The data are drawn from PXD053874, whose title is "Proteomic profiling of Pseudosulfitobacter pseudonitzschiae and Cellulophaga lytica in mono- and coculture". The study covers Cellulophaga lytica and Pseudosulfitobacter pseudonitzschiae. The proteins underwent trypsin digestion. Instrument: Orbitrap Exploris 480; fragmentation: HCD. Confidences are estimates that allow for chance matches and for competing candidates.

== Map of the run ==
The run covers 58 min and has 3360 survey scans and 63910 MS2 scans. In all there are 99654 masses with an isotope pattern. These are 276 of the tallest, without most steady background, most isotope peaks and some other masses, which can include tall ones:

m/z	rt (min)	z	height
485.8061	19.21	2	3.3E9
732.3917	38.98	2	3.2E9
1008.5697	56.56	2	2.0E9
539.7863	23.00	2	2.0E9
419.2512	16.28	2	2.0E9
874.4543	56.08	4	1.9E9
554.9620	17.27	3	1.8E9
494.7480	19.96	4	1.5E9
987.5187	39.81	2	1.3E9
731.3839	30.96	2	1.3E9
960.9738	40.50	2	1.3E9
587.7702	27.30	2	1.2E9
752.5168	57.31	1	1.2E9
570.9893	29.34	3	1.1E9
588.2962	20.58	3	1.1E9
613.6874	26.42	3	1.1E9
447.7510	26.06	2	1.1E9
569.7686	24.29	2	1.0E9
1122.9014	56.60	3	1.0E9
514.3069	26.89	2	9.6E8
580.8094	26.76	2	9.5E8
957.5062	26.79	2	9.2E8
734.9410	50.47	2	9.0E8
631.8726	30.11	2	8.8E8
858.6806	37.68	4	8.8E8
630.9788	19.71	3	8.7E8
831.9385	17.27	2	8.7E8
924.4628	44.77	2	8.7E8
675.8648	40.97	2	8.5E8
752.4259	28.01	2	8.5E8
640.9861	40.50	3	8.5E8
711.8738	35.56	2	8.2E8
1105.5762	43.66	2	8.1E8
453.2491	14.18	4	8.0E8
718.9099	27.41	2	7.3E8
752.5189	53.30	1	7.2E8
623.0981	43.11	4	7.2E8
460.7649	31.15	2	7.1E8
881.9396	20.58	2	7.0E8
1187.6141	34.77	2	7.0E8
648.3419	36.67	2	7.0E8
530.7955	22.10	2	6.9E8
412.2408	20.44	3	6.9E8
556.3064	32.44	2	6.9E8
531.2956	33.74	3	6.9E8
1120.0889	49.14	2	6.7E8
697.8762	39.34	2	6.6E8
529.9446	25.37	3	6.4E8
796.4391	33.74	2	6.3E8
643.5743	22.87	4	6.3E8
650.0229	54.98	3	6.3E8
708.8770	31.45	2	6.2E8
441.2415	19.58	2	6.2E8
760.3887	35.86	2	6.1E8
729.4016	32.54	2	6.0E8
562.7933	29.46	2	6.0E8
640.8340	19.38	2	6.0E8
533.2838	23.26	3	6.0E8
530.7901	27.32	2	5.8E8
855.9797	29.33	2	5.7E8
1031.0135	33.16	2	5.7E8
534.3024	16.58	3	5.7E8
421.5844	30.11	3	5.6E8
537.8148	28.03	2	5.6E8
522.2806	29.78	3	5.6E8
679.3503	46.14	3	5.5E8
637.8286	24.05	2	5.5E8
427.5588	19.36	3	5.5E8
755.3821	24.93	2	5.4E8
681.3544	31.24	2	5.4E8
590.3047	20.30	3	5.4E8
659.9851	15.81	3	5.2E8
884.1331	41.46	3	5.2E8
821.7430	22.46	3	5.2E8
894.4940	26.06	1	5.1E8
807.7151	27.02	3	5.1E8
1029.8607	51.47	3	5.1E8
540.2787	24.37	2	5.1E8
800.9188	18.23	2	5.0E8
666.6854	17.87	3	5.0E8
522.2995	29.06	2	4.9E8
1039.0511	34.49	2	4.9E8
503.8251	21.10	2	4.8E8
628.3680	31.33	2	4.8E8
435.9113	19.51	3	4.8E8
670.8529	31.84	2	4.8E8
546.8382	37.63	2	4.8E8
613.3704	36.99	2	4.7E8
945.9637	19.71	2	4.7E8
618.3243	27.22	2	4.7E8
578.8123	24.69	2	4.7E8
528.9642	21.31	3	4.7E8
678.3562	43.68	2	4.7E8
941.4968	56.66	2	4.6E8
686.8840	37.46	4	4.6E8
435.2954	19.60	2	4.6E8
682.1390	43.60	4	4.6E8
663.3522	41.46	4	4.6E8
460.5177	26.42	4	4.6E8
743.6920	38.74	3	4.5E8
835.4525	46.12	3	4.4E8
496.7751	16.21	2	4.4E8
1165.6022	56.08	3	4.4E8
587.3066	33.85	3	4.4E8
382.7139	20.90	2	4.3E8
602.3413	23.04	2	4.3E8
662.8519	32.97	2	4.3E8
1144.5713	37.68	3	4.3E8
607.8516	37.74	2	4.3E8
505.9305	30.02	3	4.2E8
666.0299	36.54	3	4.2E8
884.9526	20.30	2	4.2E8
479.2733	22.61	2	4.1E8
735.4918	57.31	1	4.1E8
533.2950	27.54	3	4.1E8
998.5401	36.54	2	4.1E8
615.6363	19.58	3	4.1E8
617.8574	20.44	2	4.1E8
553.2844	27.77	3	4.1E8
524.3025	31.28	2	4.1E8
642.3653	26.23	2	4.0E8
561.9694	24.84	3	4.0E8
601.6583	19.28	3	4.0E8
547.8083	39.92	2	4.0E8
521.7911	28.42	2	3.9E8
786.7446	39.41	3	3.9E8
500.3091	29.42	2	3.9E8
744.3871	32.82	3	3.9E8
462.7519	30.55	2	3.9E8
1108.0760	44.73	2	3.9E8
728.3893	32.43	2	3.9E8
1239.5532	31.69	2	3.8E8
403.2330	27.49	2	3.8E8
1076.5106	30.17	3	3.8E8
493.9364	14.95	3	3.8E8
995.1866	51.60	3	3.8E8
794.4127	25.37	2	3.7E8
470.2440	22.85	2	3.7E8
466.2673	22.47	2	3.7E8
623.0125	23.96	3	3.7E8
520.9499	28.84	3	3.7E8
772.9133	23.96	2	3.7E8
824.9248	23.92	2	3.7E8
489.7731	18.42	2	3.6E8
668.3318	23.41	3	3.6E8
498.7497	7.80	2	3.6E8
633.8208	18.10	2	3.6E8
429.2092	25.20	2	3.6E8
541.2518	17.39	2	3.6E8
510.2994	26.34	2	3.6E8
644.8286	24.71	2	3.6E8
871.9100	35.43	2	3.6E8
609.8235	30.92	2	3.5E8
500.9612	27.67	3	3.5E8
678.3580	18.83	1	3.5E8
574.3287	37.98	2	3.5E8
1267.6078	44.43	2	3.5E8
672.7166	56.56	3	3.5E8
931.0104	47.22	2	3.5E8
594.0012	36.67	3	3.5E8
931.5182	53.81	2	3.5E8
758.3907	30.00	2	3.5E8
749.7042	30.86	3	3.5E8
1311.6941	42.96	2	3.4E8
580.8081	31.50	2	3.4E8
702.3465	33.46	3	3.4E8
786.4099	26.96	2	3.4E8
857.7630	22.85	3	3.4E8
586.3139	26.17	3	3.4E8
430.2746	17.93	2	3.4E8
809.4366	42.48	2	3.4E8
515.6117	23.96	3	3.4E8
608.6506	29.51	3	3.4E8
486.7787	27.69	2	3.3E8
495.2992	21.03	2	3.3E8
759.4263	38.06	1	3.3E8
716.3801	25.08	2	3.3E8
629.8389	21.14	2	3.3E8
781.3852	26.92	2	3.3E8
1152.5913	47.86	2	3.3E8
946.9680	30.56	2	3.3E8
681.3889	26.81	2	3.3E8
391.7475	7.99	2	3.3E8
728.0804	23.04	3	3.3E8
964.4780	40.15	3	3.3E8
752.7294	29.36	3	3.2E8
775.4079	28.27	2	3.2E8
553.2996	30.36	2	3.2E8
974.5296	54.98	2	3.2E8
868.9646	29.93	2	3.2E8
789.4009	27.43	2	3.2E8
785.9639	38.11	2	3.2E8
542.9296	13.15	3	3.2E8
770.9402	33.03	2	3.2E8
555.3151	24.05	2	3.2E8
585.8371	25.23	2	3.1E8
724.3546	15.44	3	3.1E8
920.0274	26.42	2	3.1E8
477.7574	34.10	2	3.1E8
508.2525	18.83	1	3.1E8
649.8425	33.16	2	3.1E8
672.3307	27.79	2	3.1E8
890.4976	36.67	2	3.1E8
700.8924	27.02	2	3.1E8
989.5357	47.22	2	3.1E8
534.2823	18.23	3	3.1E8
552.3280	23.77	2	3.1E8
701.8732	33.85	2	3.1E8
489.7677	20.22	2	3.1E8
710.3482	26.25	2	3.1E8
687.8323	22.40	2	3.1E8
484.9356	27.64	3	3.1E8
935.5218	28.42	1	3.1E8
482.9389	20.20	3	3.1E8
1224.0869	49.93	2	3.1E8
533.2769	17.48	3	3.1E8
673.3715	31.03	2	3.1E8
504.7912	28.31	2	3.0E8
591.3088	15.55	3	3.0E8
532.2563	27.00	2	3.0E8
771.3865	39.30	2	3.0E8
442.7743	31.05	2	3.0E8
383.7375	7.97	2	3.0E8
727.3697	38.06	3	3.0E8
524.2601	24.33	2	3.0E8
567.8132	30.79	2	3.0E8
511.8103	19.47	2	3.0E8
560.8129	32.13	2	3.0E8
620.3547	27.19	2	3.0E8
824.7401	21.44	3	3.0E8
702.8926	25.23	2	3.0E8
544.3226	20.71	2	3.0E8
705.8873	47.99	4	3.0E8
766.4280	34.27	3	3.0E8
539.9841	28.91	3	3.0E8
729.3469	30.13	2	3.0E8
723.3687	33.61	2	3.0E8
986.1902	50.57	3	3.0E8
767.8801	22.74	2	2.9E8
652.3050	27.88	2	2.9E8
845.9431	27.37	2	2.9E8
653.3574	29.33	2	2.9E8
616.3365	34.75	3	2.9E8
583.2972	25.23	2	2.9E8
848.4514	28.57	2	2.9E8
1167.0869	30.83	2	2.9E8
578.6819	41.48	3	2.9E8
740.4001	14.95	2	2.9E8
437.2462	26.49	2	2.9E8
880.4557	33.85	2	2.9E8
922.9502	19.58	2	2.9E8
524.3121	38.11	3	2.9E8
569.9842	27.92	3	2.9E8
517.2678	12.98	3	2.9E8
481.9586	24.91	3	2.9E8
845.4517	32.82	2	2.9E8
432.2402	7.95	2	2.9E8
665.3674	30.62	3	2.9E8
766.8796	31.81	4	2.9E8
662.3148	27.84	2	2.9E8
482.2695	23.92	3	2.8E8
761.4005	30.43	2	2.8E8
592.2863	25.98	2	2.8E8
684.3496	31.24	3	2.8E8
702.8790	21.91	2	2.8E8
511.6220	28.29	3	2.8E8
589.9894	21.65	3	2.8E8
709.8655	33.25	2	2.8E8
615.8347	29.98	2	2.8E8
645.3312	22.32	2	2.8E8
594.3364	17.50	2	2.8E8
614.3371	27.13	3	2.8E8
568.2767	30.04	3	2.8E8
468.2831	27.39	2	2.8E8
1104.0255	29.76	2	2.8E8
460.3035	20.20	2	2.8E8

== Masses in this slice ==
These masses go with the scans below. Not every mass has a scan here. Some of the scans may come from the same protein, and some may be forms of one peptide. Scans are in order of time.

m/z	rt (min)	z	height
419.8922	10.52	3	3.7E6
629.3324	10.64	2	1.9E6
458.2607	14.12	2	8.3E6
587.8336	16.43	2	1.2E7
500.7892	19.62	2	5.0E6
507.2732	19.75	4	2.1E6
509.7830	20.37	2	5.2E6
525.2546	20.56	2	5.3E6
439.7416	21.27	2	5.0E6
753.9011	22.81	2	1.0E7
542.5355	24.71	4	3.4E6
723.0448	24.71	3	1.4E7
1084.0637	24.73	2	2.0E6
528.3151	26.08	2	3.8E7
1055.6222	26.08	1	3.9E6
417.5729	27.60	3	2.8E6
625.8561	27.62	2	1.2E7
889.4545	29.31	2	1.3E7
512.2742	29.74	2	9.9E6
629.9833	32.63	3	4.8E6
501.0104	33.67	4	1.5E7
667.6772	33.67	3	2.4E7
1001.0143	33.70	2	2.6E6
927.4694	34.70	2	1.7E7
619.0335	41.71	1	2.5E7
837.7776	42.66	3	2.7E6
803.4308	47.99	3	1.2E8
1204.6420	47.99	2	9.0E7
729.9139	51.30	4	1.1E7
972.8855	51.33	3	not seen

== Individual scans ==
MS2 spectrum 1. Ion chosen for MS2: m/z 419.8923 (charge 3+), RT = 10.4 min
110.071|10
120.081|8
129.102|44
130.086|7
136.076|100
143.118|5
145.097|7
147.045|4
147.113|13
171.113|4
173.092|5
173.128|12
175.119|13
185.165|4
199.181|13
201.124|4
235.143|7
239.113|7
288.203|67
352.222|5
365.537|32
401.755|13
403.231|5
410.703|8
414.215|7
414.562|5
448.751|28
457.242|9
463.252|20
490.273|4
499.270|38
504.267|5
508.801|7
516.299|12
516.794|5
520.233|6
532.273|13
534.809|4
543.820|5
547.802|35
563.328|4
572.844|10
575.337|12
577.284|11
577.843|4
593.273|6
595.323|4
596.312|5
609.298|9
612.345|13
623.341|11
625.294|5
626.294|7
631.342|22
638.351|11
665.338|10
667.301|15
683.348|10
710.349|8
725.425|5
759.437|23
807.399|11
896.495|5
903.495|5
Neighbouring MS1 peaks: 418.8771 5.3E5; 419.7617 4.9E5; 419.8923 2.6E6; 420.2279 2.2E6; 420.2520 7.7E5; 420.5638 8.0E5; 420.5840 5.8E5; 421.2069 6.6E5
Proposed peptide: YPTHKVEDIR
Chance of being right: 99%
From: Hydroxymethylbilane synthase (Celly_1548, F0R9P0)
Interpreted peaks:
175.119  y(1) +R
288.203  y(2) +I
403.231  y(3) +D
532.273  y(4) +E
631.342  y(5) +V
759.437  y(6) +K
896.495  y(7) +H
448.751  y(7)^2
547.802  y(9)^2 +PT
365.537  y(9)^3
490.273  y(8)-H2O^2
414.215  p-NH3^3
239.113  internal TH
563.328  internal PTHKV
110.071  immonium H
136.076  immonium Y

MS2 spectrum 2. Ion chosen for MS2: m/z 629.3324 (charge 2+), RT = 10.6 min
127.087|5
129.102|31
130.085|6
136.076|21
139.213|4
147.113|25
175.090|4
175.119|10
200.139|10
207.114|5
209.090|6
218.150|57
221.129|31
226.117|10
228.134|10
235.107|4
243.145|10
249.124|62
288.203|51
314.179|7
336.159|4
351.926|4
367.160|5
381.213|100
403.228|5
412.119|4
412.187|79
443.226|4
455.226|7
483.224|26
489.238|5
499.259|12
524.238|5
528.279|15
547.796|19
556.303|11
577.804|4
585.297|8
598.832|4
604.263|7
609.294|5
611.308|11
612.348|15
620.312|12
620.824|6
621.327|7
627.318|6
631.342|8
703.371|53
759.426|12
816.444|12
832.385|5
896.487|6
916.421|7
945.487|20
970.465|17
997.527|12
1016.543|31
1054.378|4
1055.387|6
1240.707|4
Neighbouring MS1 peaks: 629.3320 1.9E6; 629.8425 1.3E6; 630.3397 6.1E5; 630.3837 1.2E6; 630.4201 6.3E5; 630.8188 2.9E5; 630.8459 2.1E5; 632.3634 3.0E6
The same neutral mass as scan 1, at another charge and at about the same time. Recurring here: that scan's y(1), y(2), y(3), y(5), y(6), y(7) and y(9)^2.
Proposed peptide: YPTHKVEDIR
Chance of being right: 99%
From: Hydroxymethylbilane synthase (Celly_1548, F0R9P0)
Interpreted peaks:
175.119  y(1) +R
288.203  y(2) +I
403.228  y(3) +D
631.342  y(5) +VE
759.426  y(6) +K
896.487  y(7) +H
997.527  y(8) +T
547.796  y(9)^2 +P
627.318  b(5)
970.465  b(8) +VED
620.312  p-H2O^2
620.824  p-NH3^2
136.076  immonium Y
621.327  p-NH3^2 iso1

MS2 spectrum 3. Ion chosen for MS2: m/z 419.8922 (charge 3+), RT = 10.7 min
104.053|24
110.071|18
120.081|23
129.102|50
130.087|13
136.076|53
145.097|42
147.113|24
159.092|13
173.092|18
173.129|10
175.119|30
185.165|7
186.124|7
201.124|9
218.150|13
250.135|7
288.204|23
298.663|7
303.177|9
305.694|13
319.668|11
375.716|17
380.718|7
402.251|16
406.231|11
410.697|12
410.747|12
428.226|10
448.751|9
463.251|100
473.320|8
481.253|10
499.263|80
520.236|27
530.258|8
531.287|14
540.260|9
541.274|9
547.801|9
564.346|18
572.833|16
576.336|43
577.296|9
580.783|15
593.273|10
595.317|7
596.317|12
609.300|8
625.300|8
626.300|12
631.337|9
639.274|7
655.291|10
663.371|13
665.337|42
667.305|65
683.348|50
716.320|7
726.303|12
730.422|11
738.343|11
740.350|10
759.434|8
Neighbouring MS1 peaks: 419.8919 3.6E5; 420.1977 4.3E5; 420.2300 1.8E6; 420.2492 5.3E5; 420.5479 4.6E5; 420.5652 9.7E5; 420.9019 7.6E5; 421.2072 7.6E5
Same precursor as scan 1 and at about the same time. Recurring here: scan 1's y(1), y(2), y(5), y(6), y(7)^2 and y(9)^2.
Proposed peptide: YPTHKVEDIR
Chance of being right: 90%
From: Hydroxymethylbilane synthase (Celly_1548, F0R9P0)
Interpreted peaks:
175.119  y(1) +R
288.204  y(2) +I
631.337  y(5) +VED
759.434  y(6) +K
448.751  y(7)^2 +H
547.801  y(9)^2 +PT
428.226  b(7)^2
110.071  immonium H
136.076  immonium Y
Likely interfering peptide: AGRVDPSLGSTAK [z=3] - y(1) 147.113, y(2) 218.150, y(4) 406.231, y(5) 463.251, b(5) 499.263, y(6) 576.336, b(6) 596.317, y(7) 663.371, b(7) 683.348

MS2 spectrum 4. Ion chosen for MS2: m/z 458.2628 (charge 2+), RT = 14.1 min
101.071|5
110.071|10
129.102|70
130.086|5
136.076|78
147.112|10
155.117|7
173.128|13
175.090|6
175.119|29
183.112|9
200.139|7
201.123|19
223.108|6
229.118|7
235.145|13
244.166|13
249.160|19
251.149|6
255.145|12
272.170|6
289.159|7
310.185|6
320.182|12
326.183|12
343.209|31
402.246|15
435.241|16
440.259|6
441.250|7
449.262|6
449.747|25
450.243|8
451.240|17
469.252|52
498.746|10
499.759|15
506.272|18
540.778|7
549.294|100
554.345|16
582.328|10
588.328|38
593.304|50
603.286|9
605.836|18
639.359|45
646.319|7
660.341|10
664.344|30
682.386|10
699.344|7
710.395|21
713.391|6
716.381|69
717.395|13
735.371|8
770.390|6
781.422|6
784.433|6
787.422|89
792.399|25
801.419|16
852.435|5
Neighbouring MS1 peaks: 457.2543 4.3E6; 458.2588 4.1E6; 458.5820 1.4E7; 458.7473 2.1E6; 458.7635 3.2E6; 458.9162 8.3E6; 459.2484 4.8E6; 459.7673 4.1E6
Proposed peptide: KAQWLNR
Chance of being right: 99%
From: Hydroxymethylbilane synthase (Celly_1548, F0R9P0)
Interpreted peaks:
175.119  y(1) +R
289.159  y(2) +N
402.246  y(3) +L
588.328  y(4) +W
716.381  y(5) +Q
787.422  y(6) +A
200.139  b(2) +KA
699.344  y(5)-NH3
770.390  y(6)-NH3
183.112  b(2)-NH3
310.185  b(3)-H2O
449.262  p-H2O^2
449.747  p-NH3^2
101.071  immonium Q

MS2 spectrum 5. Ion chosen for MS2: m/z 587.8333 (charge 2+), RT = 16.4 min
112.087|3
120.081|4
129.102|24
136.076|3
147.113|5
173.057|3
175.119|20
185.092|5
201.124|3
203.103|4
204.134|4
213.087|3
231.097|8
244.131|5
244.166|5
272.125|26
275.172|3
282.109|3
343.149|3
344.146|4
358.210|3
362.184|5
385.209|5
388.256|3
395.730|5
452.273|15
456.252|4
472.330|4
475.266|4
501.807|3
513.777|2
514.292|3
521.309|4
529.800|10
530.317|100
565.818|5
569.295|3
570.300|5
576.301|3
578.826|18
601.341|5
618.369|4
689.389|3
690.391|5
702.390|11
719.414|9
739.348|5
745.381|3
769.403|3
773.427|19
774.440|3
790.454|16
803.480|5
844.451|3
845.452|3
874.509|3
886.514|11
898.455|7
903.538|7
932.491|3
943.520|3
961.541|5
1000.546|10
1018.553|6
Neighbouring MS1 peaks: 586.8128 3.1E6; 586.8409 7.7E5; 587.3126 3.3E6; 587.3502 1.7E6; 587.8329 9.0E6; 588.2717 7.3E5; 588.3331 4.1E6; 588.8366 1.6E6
Proposed peptide: DGVIATSSLRR
Chance of being right: 99%
From: Hydroxymethylbilane synthase (Celly_1548, F0R9P0)
Interpreted peaks:
175.119  y(1) +R
618.369  y(5)
719.414  y(6) +T
790.454  y(7) +A
395.730  y(7)^2
903.538  y(8) +I
452.273  y(8)^2
501.807  y(9)^2 +V
530.317  y(10)^2 +G
173.057  b(2) +DG
272.125  b(3) +V
385.209  b(4) +I
1000.546  b(10)
601.341  y(5)-NH3
702.390  y(6)-NH3
773.427  y(7)-NH3
886.514  y(8)-NH3
521.309  y(10)-H2O^2
244.131  a(3)
578.826  p-H2O^2
201.124  internal SL
112.087  immonium R-NH3

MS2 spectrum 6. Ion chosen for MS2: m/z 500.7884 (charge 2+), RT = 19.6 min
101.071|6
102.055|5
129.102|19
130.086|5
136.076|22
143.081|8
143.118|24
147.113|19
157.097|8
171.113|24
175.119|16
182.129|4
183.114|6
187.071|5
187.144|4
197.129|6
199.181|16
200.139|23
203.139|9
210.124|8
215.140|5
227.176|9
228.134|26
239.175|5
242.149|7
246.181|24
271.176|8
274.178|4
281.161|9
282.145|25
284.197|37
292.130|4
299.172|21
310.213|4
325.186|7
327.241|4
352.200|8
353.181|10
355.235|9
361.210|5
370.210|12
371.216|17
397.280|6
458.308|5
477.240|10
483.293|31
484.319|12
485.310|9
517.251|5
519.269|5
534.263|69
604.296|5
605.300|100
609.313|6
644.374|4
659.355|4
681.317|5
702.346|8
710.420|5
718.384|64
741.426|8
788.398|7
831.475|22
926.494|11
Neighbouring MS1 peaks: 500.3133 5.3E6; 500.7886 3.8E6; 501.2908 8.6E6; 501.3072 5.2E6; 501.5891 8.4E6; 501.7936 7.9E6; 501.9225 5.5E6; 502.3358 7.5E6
Proposed peptide: AVLLSPDGTK
Chance of being right: 90%
From: Hydroxymethylbilane synthase (Celly_1548, F0R9P0)
Interpreted peaks:
147.113  y(1) +K
604.296  y(6)
171.113  b(2) +AV
284.197  b(3) +L
397.280  b(4) +L
129.102  y(1)-H2O
130.086  y(1)-NH3
143.118  a(2)

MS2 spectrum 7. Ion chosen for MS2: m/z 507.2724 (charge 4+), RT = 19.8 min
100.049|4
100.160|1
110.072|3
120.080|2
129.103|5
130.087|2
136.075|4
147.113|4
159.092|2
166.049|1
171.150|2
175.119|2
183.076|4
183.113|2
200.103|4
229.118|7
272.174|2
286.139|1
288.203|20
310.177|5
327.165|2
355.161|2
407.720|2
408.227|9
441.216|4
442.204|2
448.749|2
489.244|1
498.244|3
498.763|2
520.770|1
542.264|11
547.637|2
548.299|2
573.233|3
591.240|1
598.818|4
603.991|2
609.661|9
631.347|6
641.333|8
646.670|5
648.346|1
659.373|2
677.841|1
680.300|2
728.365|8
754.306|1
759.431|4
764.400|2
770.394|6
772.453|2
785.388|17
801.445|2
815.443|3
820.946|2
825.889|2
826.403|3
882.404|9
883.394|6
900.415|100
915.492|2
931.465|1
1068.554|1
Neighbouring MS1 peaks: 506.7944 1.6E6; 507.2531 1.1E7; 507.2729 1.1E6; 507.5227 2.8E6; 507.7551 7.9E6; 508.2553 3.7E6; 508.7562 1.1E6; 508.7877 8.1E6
Relative to scan 1, this peptide measures about 768.41 Da heavier. Recurring here: that scan's y(1), y(2), y(5), y(6) and y(7)^2.
Proposed peptide: AQWLNRYPTHKVEDIR
Chance of being right: 99%
From: Hydroxymethylbilane synthase (Celly_1548, F0R9P0)
Interpreted peaks:
175.119  y(1) +R
288.203  y(2) +I
631.347  y(5) +VED
759.431  y(6) +K
448.749  y(7)^2 +H
764.400  y(12)^2
820.946  y(13)^2 +L
547.637  y(13)^3
609.661  y(14)^3 +W
200.103  b(2) +AQ
183.076  b(2)-NH3
110.072  immonium H
136.075  immonium Y
159.092  immonium W

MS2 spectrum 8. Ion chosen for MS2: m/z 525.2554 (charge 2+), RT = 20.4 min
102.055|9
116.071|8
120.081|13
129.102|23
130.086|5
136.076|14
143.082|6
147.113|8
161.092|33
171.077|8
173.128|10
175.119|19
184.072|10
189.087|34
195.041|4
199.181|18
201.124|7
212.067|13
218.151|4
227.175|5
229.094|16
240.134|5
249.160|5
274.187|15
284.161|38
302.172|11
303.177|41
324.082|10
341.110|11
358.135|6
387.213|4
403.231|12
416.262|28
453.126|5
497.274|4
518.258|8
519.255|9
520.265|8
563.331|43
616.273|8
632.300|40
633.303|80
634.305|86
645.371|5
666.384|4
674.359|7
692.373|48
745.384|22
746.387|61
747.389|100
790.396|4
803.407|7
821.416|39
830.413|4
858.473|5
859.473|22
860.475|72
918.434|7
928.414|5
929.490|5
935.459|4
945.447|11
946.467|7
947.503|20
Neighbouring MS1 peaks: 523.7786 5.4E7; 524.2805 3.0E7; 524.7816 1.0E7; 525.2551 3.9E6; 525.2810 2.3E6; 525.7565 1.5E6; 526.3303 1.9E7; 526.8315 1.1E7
Proposed peptide: NNEEFLGAR
Chance of being right: 99%
From: Hydroxymethylbilane synthase (Celly_1548, F0R9P0)
Interpreted peaks:
175.119  y(1) +R
303.177  y(3) +GA
416.262  y(4) +L
563.331  y(5) +F
692.373  y(6) +E
821.416  y(7) +E
935.459  y(8) +N
229.094  b(2) +NN
358.135  b(3) +E
674.359  y(6)-H2O
803.407  y(7)-H2O
918.434  y(8)-NH3
212.067  b(2)-NH3
341.110  b(3)-NH3
102.055  immonium E
120.081  immonium F
Likely interfering peptide: TSLINDEVR [z=2] - b(2) 189.087, y(2) 274.187, b(3) 302.172, y(3) 403.231, y(4) 518.258, y(5) 632.300, y(6) 745.384, y(7) 858.473

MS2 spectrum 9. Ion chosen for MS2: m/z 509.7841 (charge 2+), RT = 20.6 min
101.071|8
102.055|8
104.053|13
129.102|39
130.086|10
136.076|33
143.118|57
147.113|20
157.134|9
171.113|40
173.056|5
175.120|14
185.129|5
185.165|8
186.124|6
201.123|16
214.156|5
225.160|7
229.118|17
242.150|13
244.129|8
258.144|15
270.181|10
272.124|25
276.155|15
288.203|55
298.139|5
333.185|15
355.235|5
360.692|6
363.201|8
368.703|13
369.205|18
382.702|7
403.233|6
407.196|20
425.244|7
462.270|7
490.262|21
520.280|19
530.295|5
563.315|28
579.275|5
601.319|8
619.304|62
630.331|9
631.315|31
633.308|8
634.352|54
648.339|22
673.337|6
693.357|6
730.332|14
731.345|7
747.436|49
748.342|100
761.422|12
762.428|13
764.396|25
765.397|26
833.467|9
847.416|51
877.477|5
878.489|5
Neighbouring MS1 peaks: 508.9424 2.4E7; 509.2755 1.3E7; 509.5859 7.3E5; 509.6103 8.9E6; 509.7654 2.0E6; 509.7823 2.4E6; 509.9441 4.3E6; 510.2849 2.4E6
Against scan 5, the neutral mass is about 156.10 Da lighter. Recurring here: scan 5's b(2), b(3) and y(1). Moved by the same mass: scan 5's y(5) to 462.270 (y(4) here), y(6) to 563.315 (y(5) here), y(7) to 634.352 (y(6) here), y(8) to 747.436 (y(7) here).
Proposed peptide: DGVIATSSLR
Chance of being right: 90%
From: Hydroxymethylbilane synthase (Celly_1548, F0R9P0)
Interpreted peaks:
175.120  y(1) +R
288.203  y(2) +L
462.270  y(4) +SS
563.315  y(5) +T
634.352  y(6) +A
747.436  y(7) +I
173.056  b(2) +DG
272.124  b(3) +V
244.129  a(3)
270.181  internal GVI

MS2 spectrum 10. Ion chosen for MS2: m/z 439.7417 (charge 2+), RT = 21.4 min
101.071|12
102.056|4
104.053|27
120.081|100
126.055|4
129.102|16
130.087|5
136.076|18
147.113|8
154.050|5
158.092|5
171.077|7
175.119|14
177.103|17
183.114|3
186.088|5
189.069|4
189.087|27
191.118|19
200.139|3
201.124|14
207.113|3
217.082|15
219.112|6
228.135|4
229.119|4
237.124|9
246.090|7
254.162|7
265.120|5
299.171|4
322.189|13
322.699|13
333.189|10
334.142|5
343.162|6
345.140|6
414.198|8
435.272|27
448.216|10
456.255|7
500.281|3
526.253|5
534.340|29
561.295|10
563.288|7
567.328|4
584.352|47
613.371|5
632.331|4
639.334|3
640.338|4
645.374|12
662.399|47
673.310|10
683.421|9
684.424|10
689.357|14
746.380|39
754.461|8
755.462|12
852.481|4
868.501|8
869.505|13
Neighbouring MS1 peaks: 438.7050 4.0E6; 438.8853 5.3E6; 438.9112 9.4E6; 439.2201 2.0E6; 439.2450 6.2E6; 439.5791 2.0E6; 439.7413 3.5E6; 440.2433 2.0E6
Proposed peptide: SEQVIFR
Chance of being right: 99%
From: Hydroxymethylbilane synthase (Celly_1548, F0R9P0)
Interpreted peaks:
175.119  y(1) +R
322.189  y(2) +F
435.272  y(3) +I
534.340  y(4) +V
662.399  y(5) +Q
217.082  b(2) +SE
345.140  b(3) +Q
158.092  y(1)-NH3
645.374  y(5)-NH3
189.087  a(2)
101.071  immonium Q
102.056  immonium E
120.081  immonium F
Likely interfering peptide: FADLNAVPRPSK [z=3] - y(1) 147.113, b(2) 219.112, b(3) 334.142, y(5) 584.352, y(6) 683.421, y(7) 754.461, y(8) 868.501

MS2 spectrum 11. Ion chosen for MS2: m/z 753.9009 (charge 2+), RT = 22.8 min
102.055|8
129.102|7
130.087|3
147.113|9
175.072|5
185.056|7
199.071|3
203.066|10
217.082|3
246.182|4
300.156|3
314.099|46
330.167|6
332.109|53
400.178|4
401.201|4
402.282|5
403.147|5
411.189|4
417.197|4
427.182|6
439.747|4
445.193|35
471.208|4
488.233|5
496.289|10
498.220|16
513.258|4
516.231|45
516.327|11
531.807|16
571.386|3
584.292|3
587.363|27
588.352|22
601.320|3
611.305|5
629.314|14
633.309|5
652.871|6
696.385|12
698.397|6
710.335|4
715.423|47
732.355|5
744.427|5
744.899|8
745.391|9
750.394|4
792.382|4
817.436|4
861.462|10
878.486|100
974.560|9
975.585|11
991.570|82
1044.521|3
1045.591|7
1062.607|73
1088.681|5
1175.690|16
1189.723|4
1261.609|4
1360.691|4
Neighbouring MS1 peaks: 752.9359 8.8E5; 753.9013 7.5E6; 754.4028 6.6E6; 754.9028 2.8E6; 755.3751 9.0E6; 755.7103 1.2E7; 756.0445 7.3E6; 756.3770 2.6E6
Proposed peptide: DSELALYQANRVK
Chance of being right: 99%
From: Hydroxymethylbilane synthase (Celly_1548, F0R9P0)
Interpreted peaks:
147.113  y(1) +K
246.182  y(2) +V
402.282  y(3) +R
516.327  y(4) +N
587.363  y(5) +A
715.423  y(6) +Q
878.486  y(7) +Y
439.747  y(7)^2
991.570  y(8) +L
496.289  y(8)^2
1062.607  y(9) +A
531.807  y(9)^2
1175.690  y(10) +L
588.352  y(10)^2
652.871  y(11)^2 +E
696.385  y(12)^2 +S
203.066  b(2) +DS
332.109  b(3) +E
445.193  b(4) +L
516.231  b(5) +A
629.314  b(6) +L
792.382  b(7) +Y
1261.609  b(11)
1360.691  b(12) +V
129.102  y(1)-H2O
130.087  y(1)-NH3
698.397  y(6)-NH3
861.462  y(7)-NH3
185.056  b(2)-H2O
314.099  b(3)-H2O
427.182  b(4)-H2O
498.220  b(5)-H2O
611.305  b(6)-H2O
175.072  a(2)
417.197  a(4)
488.233  a(5)
601.320  a(6)
744.899  p-H2O^2
745.391  p-NH3^2
199.071  internal SE-H2O
217.082  internal SE
330.167  internal SEL
401.201  internal SELA
102.055  immonium E

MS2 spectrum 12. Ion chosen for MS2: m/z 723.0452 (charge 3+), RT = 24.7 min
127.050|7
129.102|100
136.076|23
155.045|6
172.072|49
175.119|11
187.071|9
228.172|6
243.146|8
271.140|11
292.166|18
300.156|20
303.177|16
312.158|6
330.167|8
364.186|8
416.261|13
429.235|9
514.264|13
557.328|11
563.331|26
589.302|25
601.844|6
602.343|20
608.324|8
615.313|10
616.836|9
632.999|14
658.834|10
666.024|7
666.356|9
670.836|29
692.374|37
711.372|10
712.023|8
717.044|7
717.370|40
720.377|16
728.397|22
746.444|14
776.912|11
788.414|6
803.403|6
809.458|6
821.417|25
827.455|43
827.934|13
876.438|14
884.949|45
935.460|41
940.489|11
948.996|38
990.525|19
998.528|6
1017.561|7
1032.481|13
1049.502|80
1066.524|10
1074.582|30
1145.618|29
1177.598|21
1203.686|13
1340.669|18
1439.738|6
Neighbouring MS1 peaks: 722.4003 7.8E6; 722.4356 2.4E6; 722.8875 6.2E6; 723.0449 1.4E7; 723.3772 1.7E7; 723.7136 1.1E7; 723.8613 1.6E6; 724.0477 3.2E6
Compared with scan 8, the neutral mass is about 1117.62 Da heavier. Recurring here: scan 8's y(1), y(3), y(4), y(5), y(6), y(7) and y(8).
Proposed peptide: GNVKDTLVYKNNEEFLGAR
Chance of being right: 99%
From: Hydroxymethylbilane synthase (Celly_1548, F0R9P0)
Interpreted peaks:
175.119  y(1) +R
303.177  y(3) +GA
416.261  y(4) +L
563.331  y(5) +F
692.374  y(6) +E
821.417  y(7) +E
935.460  y(8) +N
1049.502  y(9) +N
1177.598  y(10) +K
589.302  y(10)^2
1340.669  y(11) +Y
670.836  y(11)^2
1439.738  y(12) +V
776.912  y(13)^2 +L
884.949  y(15)^2 +DT
948.996  y(16)^2 +K
632.999  y(16)^3
998.528  y(17)^2 +V
666.024  y(17)^3
172.072  b(2) +GN
271.140  b(3) +V
514.264  b(5) +KD
615.313  b(6) +T
728.397  b(7) +L
990.525  b(9) +VY
616.836  b(11)^2 +KN
876.438  b(15)^2
803.403  y(7)-H2O
1032.481  y(9)-NH3
940.489  y(16)-NH3^2
155.045  b(2)-NH3
711.372  b(7)-NH3
809.458  b(8)-H2O
608.324  b(11)-NH3^2
243.146  a(3)
717.044  p-H2O^3
717.370  p-NH3^3
228.172  internal VK
292.166  internal YK
312.158  internal DTL-H2O
330.167  internal DTL
429.235  internal DTLV
136.076  immonium Y
666.356  y(17)^3 iso1
Likely interfering peptide: DAIAGGDVATIQSVK [z=2] - b(2) 187.071, b(3) 300.156, y(7) 746.444, y(10) 1017.561, y(11) 1074.582, y(12) 1145.618

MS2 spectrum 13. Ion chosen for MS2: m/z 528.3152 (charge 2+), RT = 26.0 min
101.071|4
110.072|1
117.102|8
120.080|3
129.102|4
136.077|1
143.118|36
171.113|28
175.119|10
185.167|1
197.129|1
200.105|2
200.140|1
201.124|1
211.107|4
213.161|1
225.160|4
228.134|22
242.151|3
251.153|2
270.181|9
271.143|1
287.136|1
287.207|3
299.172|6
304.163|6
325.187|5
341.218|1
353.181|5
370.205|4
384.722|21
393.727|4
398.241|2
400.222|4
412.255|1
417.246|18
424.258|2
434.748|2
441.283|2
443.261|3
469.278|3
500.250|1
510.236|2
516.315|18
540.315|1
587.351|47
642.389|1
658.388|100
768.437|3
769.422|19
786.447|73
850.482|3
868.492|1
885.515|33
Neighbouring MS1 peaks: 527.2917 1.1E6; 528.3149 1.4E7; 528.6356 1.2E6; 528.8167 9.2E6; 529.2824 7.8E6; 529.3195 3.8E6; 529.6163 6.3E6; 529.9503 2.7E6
Proposed peptide: GIVQAAVLER
Chance of being right: 99%
From: Hydroxymethylbilane synthase (Celly_1548, F0R9P0)
Interpreted peaks:
175.119  y(1) +R
304.163  y(2) +E
417.246  y(3) +L
516.315  y(4) +V
587.351  y(5) +A
658.388  y(6) +A
786.447  y(7) +Q
393.727  y(7)^2
885.515  y(8) +V
443.261  y(8)^2
171.113  b(2) +GI
270.181  b(3) +V
398.241  b(4) +Q
469.278  b(5) +A
540.315  b(6) +A
287.136  y(2)-NH3
400.222  y(3)-NH3
768.437  y(7)-H2O
769.422  y(7)-NH3
384.722  y(7)-H2O^2
868.492  y(8)-NH3
434.748  y(8)-NH3^2
143.118  a(2)
441.283  a(5)
200.105  internal QA
200.140  internal VQ-CO
213.161  internal IV
228.134  internal VQ
242.151  internal AAV
271.143  internal QAA
299.172  internal VQA
341.218  internal IVQ
412.255  internal IVQA
101.071  immonium Q

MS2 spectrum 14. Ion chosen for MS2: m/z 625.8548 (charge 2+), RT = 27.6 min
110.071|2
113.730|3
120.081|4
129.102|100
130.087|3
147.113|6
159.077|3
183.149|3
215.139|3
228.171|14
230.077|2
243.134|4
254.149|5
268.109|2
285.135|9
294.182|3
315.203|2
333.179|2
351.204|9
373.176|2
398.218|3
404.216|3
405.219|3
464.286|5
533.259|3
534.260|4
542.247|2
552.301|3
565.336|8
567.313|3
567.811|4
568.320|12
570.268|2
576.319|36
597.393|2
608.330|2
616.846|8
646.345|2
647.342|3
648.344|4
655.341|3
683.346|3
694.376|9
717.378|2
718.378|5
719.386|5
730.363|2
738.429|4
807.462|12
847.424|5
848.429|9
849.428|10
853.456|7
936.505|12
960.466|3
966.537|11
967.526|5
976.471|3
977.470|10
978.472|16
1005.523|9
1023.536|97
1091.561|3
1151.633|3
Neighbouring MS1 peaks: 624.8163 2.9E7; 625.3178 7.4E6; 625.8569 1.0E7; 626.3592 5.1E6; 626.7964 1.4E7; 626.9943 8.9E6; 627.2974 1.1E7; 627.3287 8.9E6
Proposed peptide: VKSELETLGFK
Chance of being right: 99%
From: Hydroxymethylbilane synthase (Celly_1548, F0R9P0)
Interpreted peaks:
147.113  y(1) +K
294.182  y(2) +F
351.204  y(3) +G
464.286  y(4) +L
565.336  y(5) +T
694.376  y(6) +E
807.462  y(7) +L
936.505  y(8) +E
1023.536  y(9) +S
1151.633  y(10) +K
576.319  y(10)^2
228.171  b(2) +VK
315.203  b(3) +S
129.102  y(1)-H2O
130.087  y(1)-NH3
1005.523  y(9)-H2O
567.313  y(10)-H2O^2
567.811  y(10)-NH3^2
616.846  p-H2O^2
215.139  internal TL
243.134  internal EL
120.081  immonium F

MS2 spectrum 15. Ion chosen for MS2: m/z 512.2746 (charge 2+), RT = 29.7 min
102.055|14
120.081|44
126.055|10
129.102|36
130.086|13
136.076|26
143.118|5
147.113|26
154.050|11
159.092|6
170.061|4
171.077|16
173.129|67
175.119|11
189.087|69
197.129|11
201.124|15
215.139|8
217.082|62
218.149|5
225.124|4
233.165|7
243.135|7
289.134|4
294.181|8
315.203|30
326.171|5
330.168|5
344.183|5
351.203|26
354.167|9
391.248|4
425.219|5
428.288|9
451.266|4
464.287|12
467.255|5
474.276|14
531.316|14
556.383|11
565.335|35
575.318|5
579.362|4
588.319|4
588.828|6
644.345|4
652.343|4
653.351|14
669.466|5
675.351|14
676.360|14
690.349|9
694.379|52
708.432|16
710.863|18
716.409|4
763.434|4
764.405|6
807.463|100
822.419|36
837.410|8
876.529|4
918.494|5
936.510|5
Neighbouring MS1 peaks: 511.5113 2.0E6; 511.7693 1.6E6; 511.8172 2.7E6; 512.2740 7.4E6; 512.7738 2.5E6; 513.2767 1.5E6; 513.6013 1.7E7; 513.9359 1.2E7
Relative to scan 14, this peptide measures about 227.16 Da lighter. The peaks in common include scan 14's y(1), y(2), y(3), y(4), y(5), y(6), y(7) and y(8).
Proposed peptide: SELETLGFK
Chance of being right: 99%
From: Hydroxymethylbilane synthase (Celly_1548, F0R9P0)
Interpreted peaks:
147.113  y(1) +K
294.181  y(2) +F
351.203  y(3) +G
464.287  y(4) +L
565.335  y(5) +T
694.379  y(6) +E
807.463  y(7) +L
936.510  y(8) +E
217.082  b(2) +SE
330.168  b(3) +L
129.102  y(1)-H2O
130.086  y(1)-NH3
918.494  y(8)-H2O
189.087  a(2)
197.129  internal TL-H2O
215.139  internal TL
225.124  internal EL-H2O
243.135  internal EL
326.171  internal LET-H2O
344.183  internal LET
102.055  immonium E
120.081  immonium F

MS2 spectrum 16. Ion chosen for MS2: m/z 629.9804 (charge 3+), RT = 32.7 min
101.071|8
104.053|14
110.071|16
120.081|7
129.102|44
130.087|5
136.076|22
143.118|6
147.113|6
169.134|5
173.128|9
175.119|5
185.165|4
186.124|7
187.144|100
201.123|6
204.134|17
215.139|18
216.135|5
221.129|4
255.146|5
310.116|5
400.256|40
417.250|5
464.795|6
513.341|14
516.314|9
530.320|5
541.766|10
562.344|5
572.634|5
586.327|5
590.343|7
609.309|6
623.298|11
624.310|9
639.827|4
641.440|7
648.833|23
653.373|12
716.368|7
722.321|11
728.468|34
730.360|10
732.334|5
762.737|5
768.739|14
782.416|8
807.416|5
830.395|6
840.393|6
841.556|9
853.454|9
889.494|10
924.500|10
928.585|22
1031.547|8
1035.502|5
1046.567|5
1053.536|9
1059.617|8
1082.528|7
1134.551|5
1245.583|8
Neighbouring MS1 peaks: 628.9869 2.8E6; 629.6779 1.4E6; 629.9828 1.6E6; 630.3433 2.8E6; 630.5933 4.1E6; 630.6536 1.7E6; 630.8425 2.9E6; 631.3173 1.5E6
Proposed peptide: GDHNNLAIEAAEHVLER
Chance of being right: 99%
From: Hydroxymethylbilane synthase (Celly_1548, F0R9P0)
Interpreted peaks:
175.119  y(1) +R
417.250  y(3) +LE
516.314  y(4) +V
653.373  y(5) +H
782.416  y(6) +E
853.454  y(7) +A
924.500  y(8) +A
1053.536  y(9) +E
572.634  y(15)^3
310.116  b(3) +GDH
722.321  b(7)
624.310  p-NH3^3
110.071  immonium H

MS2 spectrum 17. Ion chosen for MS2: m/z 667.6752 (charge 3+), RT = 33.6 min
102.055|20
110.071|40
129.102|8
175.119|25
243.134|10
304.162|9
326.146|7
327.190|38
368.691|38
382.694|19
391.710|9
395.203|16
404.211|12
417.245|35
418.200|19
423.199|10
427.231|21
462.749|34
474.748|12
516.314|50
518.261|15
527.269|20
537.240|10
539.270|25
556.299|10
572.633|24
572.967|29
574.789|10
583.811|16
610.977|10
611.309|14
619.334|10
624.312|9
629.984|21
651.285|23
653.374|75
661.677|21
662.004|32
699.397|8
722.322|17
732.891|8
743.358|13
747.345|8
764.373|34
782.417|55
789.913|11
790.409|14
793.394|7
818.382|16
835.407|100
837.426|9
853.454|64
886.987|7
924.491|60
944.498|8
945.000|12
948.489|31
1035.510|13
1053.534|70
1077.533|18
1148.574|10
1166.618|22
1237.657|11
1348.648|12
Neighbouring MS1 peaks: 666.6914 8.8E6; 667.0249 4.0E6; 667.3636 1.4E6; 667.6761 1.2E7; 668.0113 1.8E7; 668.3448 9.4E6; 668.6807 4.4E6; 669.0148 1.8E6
Compared with scan 16, this peptide measures about 113.08 Da heavier. The peaks in common include scan 16's y(3), y(4), y(5), y(6), y(7), y(8), y(9) and y(15)^3. Moved by the same mass: that scan's b(3) to 423.199 (b(4) here), b(7) to 835.407 (b(8) here).
Proposed peptide: LGDHNNLAIEAAEHVLER
Chance of being right: 99%
From: Hydroxymethylbilane synthase (Celly_1548, F0R9P0)
Interpreted peaks:
175.119  y(1) +R
304.162  y(2) +E
417.245  y(3) +L
516.314  y(4) +V
653.374  y(5) +H
327.190  y(5)^2
782.417  y(6) +E
391.710  y(6)^2
853.454  y(7) +A
427.231  y(7)^2
924.491  y(8) +A
462.749  y(8)^2
1053.534  y(9) +E
527.269  y(9)^2
1166.618  y(10) +I
583.811  y(10)^2
1237.657  y(11) +A
619.334  y(11)^2
732.891  y(13)^2 +NL
789.913  y(14)^2 +N
572.633  y(15)^3 +H
610.977  y(16)^3 +D
629.984  y(17)^3 +G
423.199  b(4)
537.240  b(5) +N
651.285  b(6) +N
326.146  b(6)^2
764.373  b(7) +L
835.407  b(8) +A
948.489  b(9) +I
474.748  b(9)^2
1077.533  b(10) +E
539.270  b(10)^2
1148.574  b(11) +A
574.789  b(11)^2
1348.648  b(13) +AE
743.358  b(14)^2 +H
518.261  y(9)-H2O^2
747.345  b(7)-NH3
818.382  b(8)-NH3
395.203  a(4)
661.677  p-H2O^3
662.004  p-NH3^3
243.134  internal IE
102.055  immonium E
110.071  immonium H
572.967  y(15)^3 iso1
611.309  y(16)^3 iso1
790.409  y(14)^2 iso1

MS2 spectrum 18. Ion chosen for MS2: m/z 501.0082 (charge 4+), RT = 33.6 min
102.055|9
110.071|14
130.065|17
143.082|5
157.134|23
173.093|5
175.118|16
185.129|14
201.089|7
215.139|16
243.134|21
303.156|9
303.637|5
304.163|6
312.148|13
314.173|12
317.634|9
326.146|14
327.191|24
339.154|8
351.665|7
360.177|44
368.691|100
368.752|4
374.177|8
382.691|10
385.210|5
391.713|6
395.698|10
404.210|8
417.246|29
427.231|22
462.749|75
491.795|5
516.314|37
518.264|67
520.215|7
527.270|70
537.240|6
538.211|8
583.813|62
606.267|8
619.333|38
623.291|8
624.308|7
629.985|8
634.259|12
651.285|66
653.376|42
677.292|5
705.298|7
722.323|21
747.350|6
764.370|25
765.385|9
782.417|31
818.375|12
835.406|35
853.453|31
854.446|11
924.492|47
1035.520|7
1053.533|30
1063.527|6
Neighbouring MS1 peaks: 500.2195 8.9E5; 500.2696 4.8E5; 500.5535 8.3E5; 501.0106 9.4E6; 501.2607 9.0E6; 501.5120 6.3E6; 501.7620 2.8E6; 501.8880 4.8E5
The same neutral mass as scan 17, at another charge and at about the same time. Recurring here: that scan's y(7)^2, y(8), y(8)^2, y(9), y(9)^2, y(10)^2, y(11)^2 and y(17)^3.
Proposed peptide: LGDHNNLAIEAAEHVLER
Chance of being right: 99%
From: Hydroxymethylbilane synthase (Celly_1548, F0R9P0)
Interpreted peaks:
175.118  y(1) +R
304.163  y(2) +E
417.246  y(3) +L
516.314  y(4) +V
653.376  y(5) +H
327.191  y(5)^2
782.417  y(6) +E
391.713  y(6)^2
853.453  y(7) +A
427.231  y(7)^2
924.492  y(8) +A
462.749  y(8)^2
1053.533  y(9) +E
527.270  y(9)^2
583.813  y(10)^2 +I
619.333  y(11)^2 +A
629.985  y(17)^3
537.240  b(5)
651.285  b(6) +N
326.146  b(6)^2
764.370  b(7) +L
382.691  b(7)^2
835.406  b(8) +A
765.385  y(6)-NH3
1035.520  y(9)-H2O
518.264  y(9)-H2O^2
520.215  b(5)-NH3
634.259  b(6)-NH3
317.634  b(6)-NH3^2
747.350  b(7)-NH3
374.177  b(7)-NH3^2
818.375  b(8)-NH3
623.291  a(6)
143.082  internal AA
157.134  internal LA-CO
173.093  internal EA-CO
185.129  internal LA
201.089  internal EA
215.139  internal IE-CO
243.134  internal IE
314.173  internal AIE
385.210  internal AIEA
102.055  immonium E
110.071  immonium H

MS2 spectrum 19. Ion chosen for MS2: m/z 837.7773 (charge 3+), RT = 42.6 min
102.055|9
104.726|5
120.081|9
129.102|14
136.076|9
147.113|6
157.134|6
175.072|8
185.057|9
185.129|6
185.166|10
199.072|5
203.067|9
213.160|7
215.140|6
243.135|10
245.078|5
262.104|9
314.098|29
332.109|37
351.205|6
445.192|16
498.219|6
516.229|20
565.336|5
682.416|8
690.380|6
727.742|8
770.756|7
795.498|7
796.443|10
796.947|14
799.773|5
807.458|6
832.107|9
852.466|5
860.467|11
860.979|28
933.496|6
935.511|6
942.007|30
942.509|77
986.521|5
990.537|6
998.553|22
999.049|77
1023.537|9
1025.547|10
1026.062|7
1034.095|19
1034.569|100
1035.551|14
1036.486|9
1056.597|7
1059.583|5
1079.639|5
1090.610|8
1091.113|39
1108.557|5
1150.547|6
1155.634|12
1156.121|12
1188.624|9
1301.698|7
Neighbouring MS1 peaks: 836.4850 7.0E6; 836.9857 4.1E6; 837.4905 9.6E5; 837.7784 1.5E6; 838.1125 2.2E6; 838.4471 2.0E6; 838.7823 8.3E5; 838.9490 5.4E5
Compared with scan 11, the neutral mass is about 1004.52 Da heavier. Recurring here: that scan's b(2), b(3), b(4), b(5) and y(1). Moved by the same mass, divided by the ion's charge: that scan's y(7)^2 to 942.007 (y(16)^2 here), y(8)^2 to 998.553 (y(17)^2 here), y(10)^2 to 1090.610 (y(19)^2 here).
Proposed peptide: DSELALYQANRVKSELETLGFK
Chance of being right: 99%
From: Hydroxymethylbilane synthase (Celly_1548, F0R9P0)
Interpreted peaks:
147.113  y(1) +K
351.205  y(3) +GF
565.336  y(5) +TL
807.458  y(7) +LE
1023.537  y(9) +SE
796.443  y(14)^2
860.467  y(15)^2 +Q
942.007  y(16)^2 +Y
998.553  y(17)^2 +L
1090.610  y(19)^2 +LA
203.067  b(2) +DS
332.109  b(3) +E
445.192  b(4) +L
516.229  b(5) +A
129.102  y(1)-H2O
933.496  y(16)-NH3^2
1025.547  y(18)-NH3^2
185.057  b(2)-H2O
314.098  b(3)-H2O
498.219  b(5)-H2O
175.072  a(2)
832.107  p-NH3^3
102.055  immonium E
120.081  immonium F
136.076  immonium Y
796.947  y(14)^2 iso1

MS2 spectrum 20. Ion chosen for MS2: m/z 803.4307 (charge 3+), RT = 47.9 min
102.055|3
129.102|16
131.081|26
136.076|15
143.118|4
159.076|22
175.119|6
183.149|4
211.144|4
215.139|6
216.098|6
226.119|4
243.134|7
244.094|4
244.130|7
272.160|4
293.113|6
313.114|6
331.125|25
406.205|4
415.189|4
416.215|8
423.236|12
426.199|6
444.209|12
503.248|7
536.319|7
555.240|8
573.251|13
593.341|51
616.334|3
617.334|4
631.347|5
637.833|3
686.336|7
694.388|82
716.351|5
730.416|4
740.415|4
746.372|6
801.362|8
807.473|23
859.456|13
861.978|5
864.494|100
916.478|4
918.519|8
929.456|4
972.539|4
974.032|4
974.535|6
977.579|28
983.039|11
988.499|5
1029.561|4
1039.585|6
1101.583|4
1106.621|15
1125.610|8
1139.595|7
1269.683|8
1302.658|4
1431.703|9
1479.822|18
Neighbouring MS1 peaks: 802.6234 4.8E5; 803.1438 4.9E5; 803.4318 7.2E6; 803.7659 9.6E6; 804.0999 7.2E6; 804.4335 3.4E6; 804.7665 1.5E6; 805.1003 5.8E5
Proposed peptide: SAGDLELDKPLYELGITGIFTR
Chance of being right: 99%
From: Hydroxymethylbilane synthase (Celly_1548, F0R9P0)
Interpreted peaks:
175.119  y(1) +R
423.236  y(3) +FT
536.319  y(4) +I
593.341  y(5) +G
694.388  y(6) +T
807.473  y(7) +I
864.494  y(8) +G
977.579  y(9) +L
1106.621  y(10) +E
1269.683  y(11) +Y
1479.822  y(13) +PL
740.415  y(13)^2
861.978  y(15)^2 +DK
918.519  y(16)^2 +L
983.039  y(17)^2 +E
1039.585  y(18)^2 +L
1125.610  y(20)^2 +GD
159.076  b(2) +SA
216.098  b(3) +G
331.125  b(4) +D
444.209  b(5) +L
573.251  b(6) +E
686.336  b(7) +L
801.362  b(8) +D
929.456  b(9) +K
1139.595  b(11) +PL
1302.658  b(12) +Y
1431.703  b(13) +E
716.351  b(13)^2
406.205  y(3)-NH3
974.032  y(17)-H2O^2
313.114  b(4)-H2O
426.199  b(5)-H2O
555.240  b(6)-H2O
131.081  a(2)
416.215  a(5)
183.149  internal PL-CO
211.144  internal PL
215.139  internal IT
243.134  internal LE
244.094  internal AGD
244.130  internal DK
272.160  internal GIT
293.113  internal YE
503.248  internal PLYE
616.334  internal PLYEL
102.055  immonium E
136.076  immonium Y
974.535  y(17)-H2O^2 iso1

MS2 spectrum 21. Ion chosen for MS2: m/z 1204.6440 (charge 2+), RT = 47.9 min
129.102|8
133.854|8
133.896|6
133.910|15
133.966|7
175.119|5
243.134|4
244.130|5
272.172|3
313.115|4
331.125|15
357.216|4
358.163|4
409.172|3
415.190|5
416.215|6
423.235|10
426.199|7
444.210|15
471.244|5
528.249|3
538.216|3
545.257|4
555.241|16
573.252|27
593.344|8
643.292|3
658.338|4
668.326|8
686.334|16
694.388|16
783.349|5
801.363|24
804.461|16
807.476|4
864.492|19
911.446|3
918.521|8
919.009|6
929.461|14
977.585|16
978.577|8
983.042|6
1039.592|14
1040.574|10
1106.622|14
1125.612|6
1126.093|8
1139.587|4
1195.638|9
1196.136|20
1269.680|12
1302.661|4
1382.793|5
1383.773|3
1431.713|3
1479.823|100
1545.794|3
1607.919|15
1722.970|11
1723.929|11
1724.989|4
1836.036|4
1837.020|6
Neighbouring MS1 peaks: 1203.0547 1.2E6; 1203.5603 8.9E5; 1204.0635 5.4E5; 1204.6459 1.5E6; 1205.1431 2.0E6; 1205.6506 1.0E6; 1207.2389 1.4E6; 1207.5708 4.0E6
The same neutral mass as scan 20, at another charge and at about the same time. The peaks in common include that scan's y(9), y(10), y(11), y(13), y(16)^2, y(17)^2, y(18)^2 and y(20)^2.
Proposed peptide: SAGDLELDKPLYELGITGIFTR
Chance of being right: 99%
From: Hydroxymethylbilane synthase (Celly_1548, F0R9P0)
Interpreted peaks:
175.119  y(1) +R
423.235  y(3) +FT
593.344  y(5) +GI
694.388  y(6) +T
807.476  y(7) +I
864.492  y(8) +G
977.585  y(9) +L
1106.622  y(10) +E
1269.680  y(11) +Y
1479.823  y(13) +PL
1607.919  y(14) +K
804.461  y(14)^2
1722.970  y(15) +D
1836.036  y(16) +L
918.521  y(16)^2
983.042  y(17)^2 +E
1039.592  y(18)^2 +L
1125.612  y(20)^2 +GD
331.125  b(4)
444.210  b(5) +L
573.252  b(6) +E
686.334  b(7) +L
801.363  b(8) +D
929.461  b(9) +K
1139.587  b(11) +PL
1302.661  b(12) +Y
1431.713  b(13) +E
313.115  b(4)-H2O
426.199  b(5)-H2O
555.241  b(6)-H2O
668.326  b(7)-H2O
783.349  b(8)-H2O
911.446  b(9)-H2O
416.215  a(5)
545.257  a(6)
658.338  a(7)
1195.638  p-H2O^2
1196.136  p-NH3^2
243.134  internal LE
244.130  internal DK
357.216  internal LDK
358.163  internal DLE
471.244  internal DLEL

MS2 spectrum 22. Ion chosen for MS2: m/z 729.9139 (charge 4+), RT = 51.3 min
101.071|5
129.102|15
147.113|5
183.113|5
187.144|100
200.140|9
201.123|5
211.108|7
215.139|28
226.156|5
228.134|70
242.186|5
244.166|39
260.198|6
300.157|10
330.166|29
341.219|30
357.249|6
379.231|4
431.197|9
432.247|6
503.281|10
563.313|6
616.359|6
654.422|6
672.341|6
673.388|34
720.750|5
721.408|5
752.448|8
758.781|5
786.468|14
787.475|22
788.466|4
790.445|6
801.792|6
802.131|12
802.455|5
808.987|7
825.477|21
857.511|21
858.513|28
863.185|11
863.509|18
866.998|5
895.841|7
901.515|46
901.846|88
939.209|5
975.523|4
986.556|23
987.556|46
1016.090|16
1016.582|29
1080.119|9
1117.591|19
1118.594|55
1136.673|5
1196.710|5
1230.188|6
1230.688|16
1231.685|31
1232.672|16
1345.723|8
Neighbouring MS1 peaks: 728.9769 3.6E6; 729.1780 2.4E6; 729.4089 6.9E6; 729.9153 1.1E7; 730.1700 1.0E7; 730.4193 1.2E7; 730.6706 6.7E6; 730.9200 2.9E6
Proposed peptide: TLDIAMLKGEIDIAVHSLKDVPTVLPK
Chance of being right: 90%
From: Hydroxymethylbilane synthase (Celly_1548, F0R9P0)
Interpreted peaks:
147.113  y(1) +K
244.166  y(2) +P
357.249  y(3) +L
654.422  y(6) +PTV
1196.710  y(11)
752.448  y(14)^2 +AVH
808.987  y(15)^2 +I
987.556  y(18)^2 +EID
1016.090  y(19)^2 +G
1080.119  y(20)^2 +K
1136.673  y(21)^2 +L
801.792  y(22)^3 +M
825.477  y(23)^3 +A
901.515  y(25)^3 +DI
939.209  y(26)^3 +L
215.139  b(2) +TL
330.166  b(3) +D
129.102  y(1)-H2O
226.156  y(2)-H2O
857.511  y(16)-H2O^2
187.144  a(2)
300.157  internal DIA
431.197  internal DIAM
802.131  y(22)^3 iso1
901.846  y(25)^3 iso1
Likely interfering peptide: INIMEALGLAGDLK [z=2] - b(2) 228.134, y(2) 260.198, b(3) 341.219, y(4) 432.247, y(5) 503.281, b(6) 672.341, y(7) 673.388, y(8) 786.468, y(10) 986.556, y(11) 1117.591

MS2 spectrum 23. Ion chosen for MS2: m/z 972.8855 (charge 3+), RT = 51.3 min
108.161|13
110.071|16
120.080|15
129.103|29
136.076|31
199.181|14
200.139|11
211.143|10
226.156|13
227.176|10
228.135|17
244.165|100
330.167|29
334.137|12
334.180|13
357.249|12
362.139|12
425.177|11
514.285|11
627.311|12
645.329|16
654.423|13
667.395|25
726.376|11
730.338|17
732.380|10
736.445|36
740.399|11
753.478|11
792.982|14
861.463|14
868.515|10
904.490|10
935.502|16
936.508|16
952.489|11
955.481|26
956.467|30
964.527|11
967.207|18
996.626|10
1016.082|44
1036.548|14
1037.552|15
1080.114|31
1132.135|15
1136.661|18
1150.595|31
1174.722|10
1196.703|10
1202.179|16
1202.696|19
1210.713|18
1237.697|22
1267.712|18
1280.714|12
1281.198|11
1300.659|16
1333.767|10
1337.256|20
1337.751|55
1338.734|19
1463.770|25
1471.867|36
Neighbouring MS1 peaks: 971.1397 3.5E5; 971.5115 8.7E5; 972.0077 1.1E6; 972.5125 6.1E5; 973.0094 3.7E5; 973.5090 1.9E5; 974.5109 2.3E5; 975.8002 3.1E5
Same neutral mass as scan 22, at another charge and at about the same time. Recurring here: scan 22's b(3), y(2), y(3), y(6), y(11), y(19)^2, y(20)^2 and y(21)^2.
Proposed peptide: TLDIAMLKGEIDIAVHSLKDVPTVLPK
Chance of being right: 99%
From: Hydroxymethylbilane synthase (Celly_1548, F0R9P0)
Interpreted peaks:
244.165  y(2) +PK
357.249  y(3) +L
654.423  y(6) +PTV
753.478  y(7) +V
868.515  y(8) +D
996.626  y(9) +K
1196.703  y(11) +SL
1333.767  y(12) +H
667.395  y(12)^2
1016.082  y(19)^2
1080.114  y(20)^2 +K
1136.661  y(21)^2 +L
1202.179  y(22)^2 +M
1237.697  y(23)^2 +A
330.167  b(3) +TLD
514.285  b(5) +IA
645.329  b(6) +M
1300.659  b(12)
904.490  b(17)^2
1132.135  b(21)^2
1280.714  b(24)^2 +PTV
1337.256  b(25)^2 +L
129.103  y(1)-H2O
226.156  y(2)-H2O
627.311  b(6)-H2O
740.399  b(7)-H2O
967.207  p-NH3^3
211.143  internal LP
110.071  immonium H
1337.751  b(25)^2 iso1

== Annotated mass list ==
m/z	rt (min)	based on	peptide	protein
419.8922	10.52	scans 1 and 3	YPTHKVEDIR	Hydroxymethylbilane synthase (F0R9P0)
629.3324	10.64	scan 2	YPTHKVEDIR	Hydroxymethylbilane synthase (F0R9P0)
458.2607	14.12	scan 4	KAQWLNR	Hydroxymethylbilane synthase (F0R9P0)
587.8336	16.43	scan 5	DGVIATSSLRR	Hydroxymethylbilane synthase (F0R9P0)
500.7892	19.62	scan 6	AVLLSPDGTK	Hydroxymethylbilane synthase (F0R9P0)
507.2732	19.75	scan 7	AQWLNRYPTHKVEDIR	Hydroxymethylbilane synthase (F0R9P0)
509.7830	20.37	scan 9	DGVIATSSLR	Hydroxymethylbilane synthase (F0R9P0)
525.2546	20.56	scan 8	NNEEFLGAR	Hydroxymethylbilane synthase (F0R9P0)
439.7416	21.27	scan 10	SEQVIFR	Hydroxymethylbilane synthase (F0R9P0)
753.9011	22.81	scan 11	DSELALYQANRVK	Hydroxymethylbilane synthase (F0R9P0)
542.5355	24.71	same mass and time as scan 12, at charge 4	GNVKDTLVYKNNEEFLGAR	Hydroxymethylbilane synthase (F0R9P0)
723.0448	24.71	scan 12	GNVKDTLVYKNNEEFLGAR	Hydroxymethylbilane synthase (F0R9P0)
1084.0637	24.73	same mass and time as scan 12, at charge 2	GNVKDTLVYKNNEEFLGAR	Hydroxymethylbilane synthase (F0R9P0)
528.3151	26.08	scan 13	GIVQAAVLER	Hydroxymethylbilane synthase (F0R9P0)
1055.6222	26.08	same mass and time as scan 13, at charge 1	GIVQAAVLER	Hydroxymethylbilane synthase (F0R9P0)
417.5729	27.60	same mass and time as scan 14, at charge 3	VKSELETLGFK	Hydroxymethylbilane synthase (F0R9P0)
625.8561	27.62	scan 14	VKSELETLGFK	Hydroxymethylbilane synthase (F0R9P0)
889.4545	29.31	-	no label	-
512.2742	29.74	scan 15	SELETLGFK	Hydroxymethylbilane synthase (F0R9P0)
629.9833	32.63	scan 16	GDHNNLAIEAAEHVLER	Hydroxymethylbilane synthase (F0R9P0)
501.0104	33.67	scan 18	LGDHNNLAIEAAEHVLER	Hydroxymethylbilane synthase (F0R9P0)
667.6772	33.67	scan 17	LGDHNNLAIEAAEHVLER	Hydroxymethylbilane synthase (F0R9P0)
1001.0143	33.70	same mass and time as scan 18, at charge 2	LGDHNNLAIEAAEHVLER	Hydroxymethylbilane synthase (F0R9P0)
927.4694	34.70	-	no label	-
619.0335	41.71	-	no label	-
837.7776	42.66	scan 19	DSELALYQANRVKSELETLGFK	Hydroxymethylbilane synthase (F0R9P0)
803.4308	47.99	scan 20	SAGDLELDKPLYELGITGIFTR	Hydroxymethylbilane synthase (F0R9P0)
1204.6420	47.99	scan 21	SAGDLELDKPLYELGITGIFTR	Hydroxymethylbilane synthase (F0R9P0)
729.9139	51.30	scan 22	TLDIAMLKGEIDIAVHSLKDVPTVLPK	Hydroxymethylbilane synthase (F0R9P0)
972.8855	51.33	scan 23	TLDIAMLKGEIDIAVHSLKDVPTVLPK	Hydroxymethylbilane synthase (F0R9P0)

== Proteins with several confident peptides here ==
- Scans 1, 2, 3, 4, 5, 6, 7, 8, 9, 10, 11, 12, 13, 14, 15, 16, 17, 18, 19, 20, 21, 22 and 23: 18 peptides of Hydroxymethylbilane synthase (Celly_1548, F0R9P0). These scans cover residues 11-32, 40-145, 249-265 and 275-292 of its 525 residues.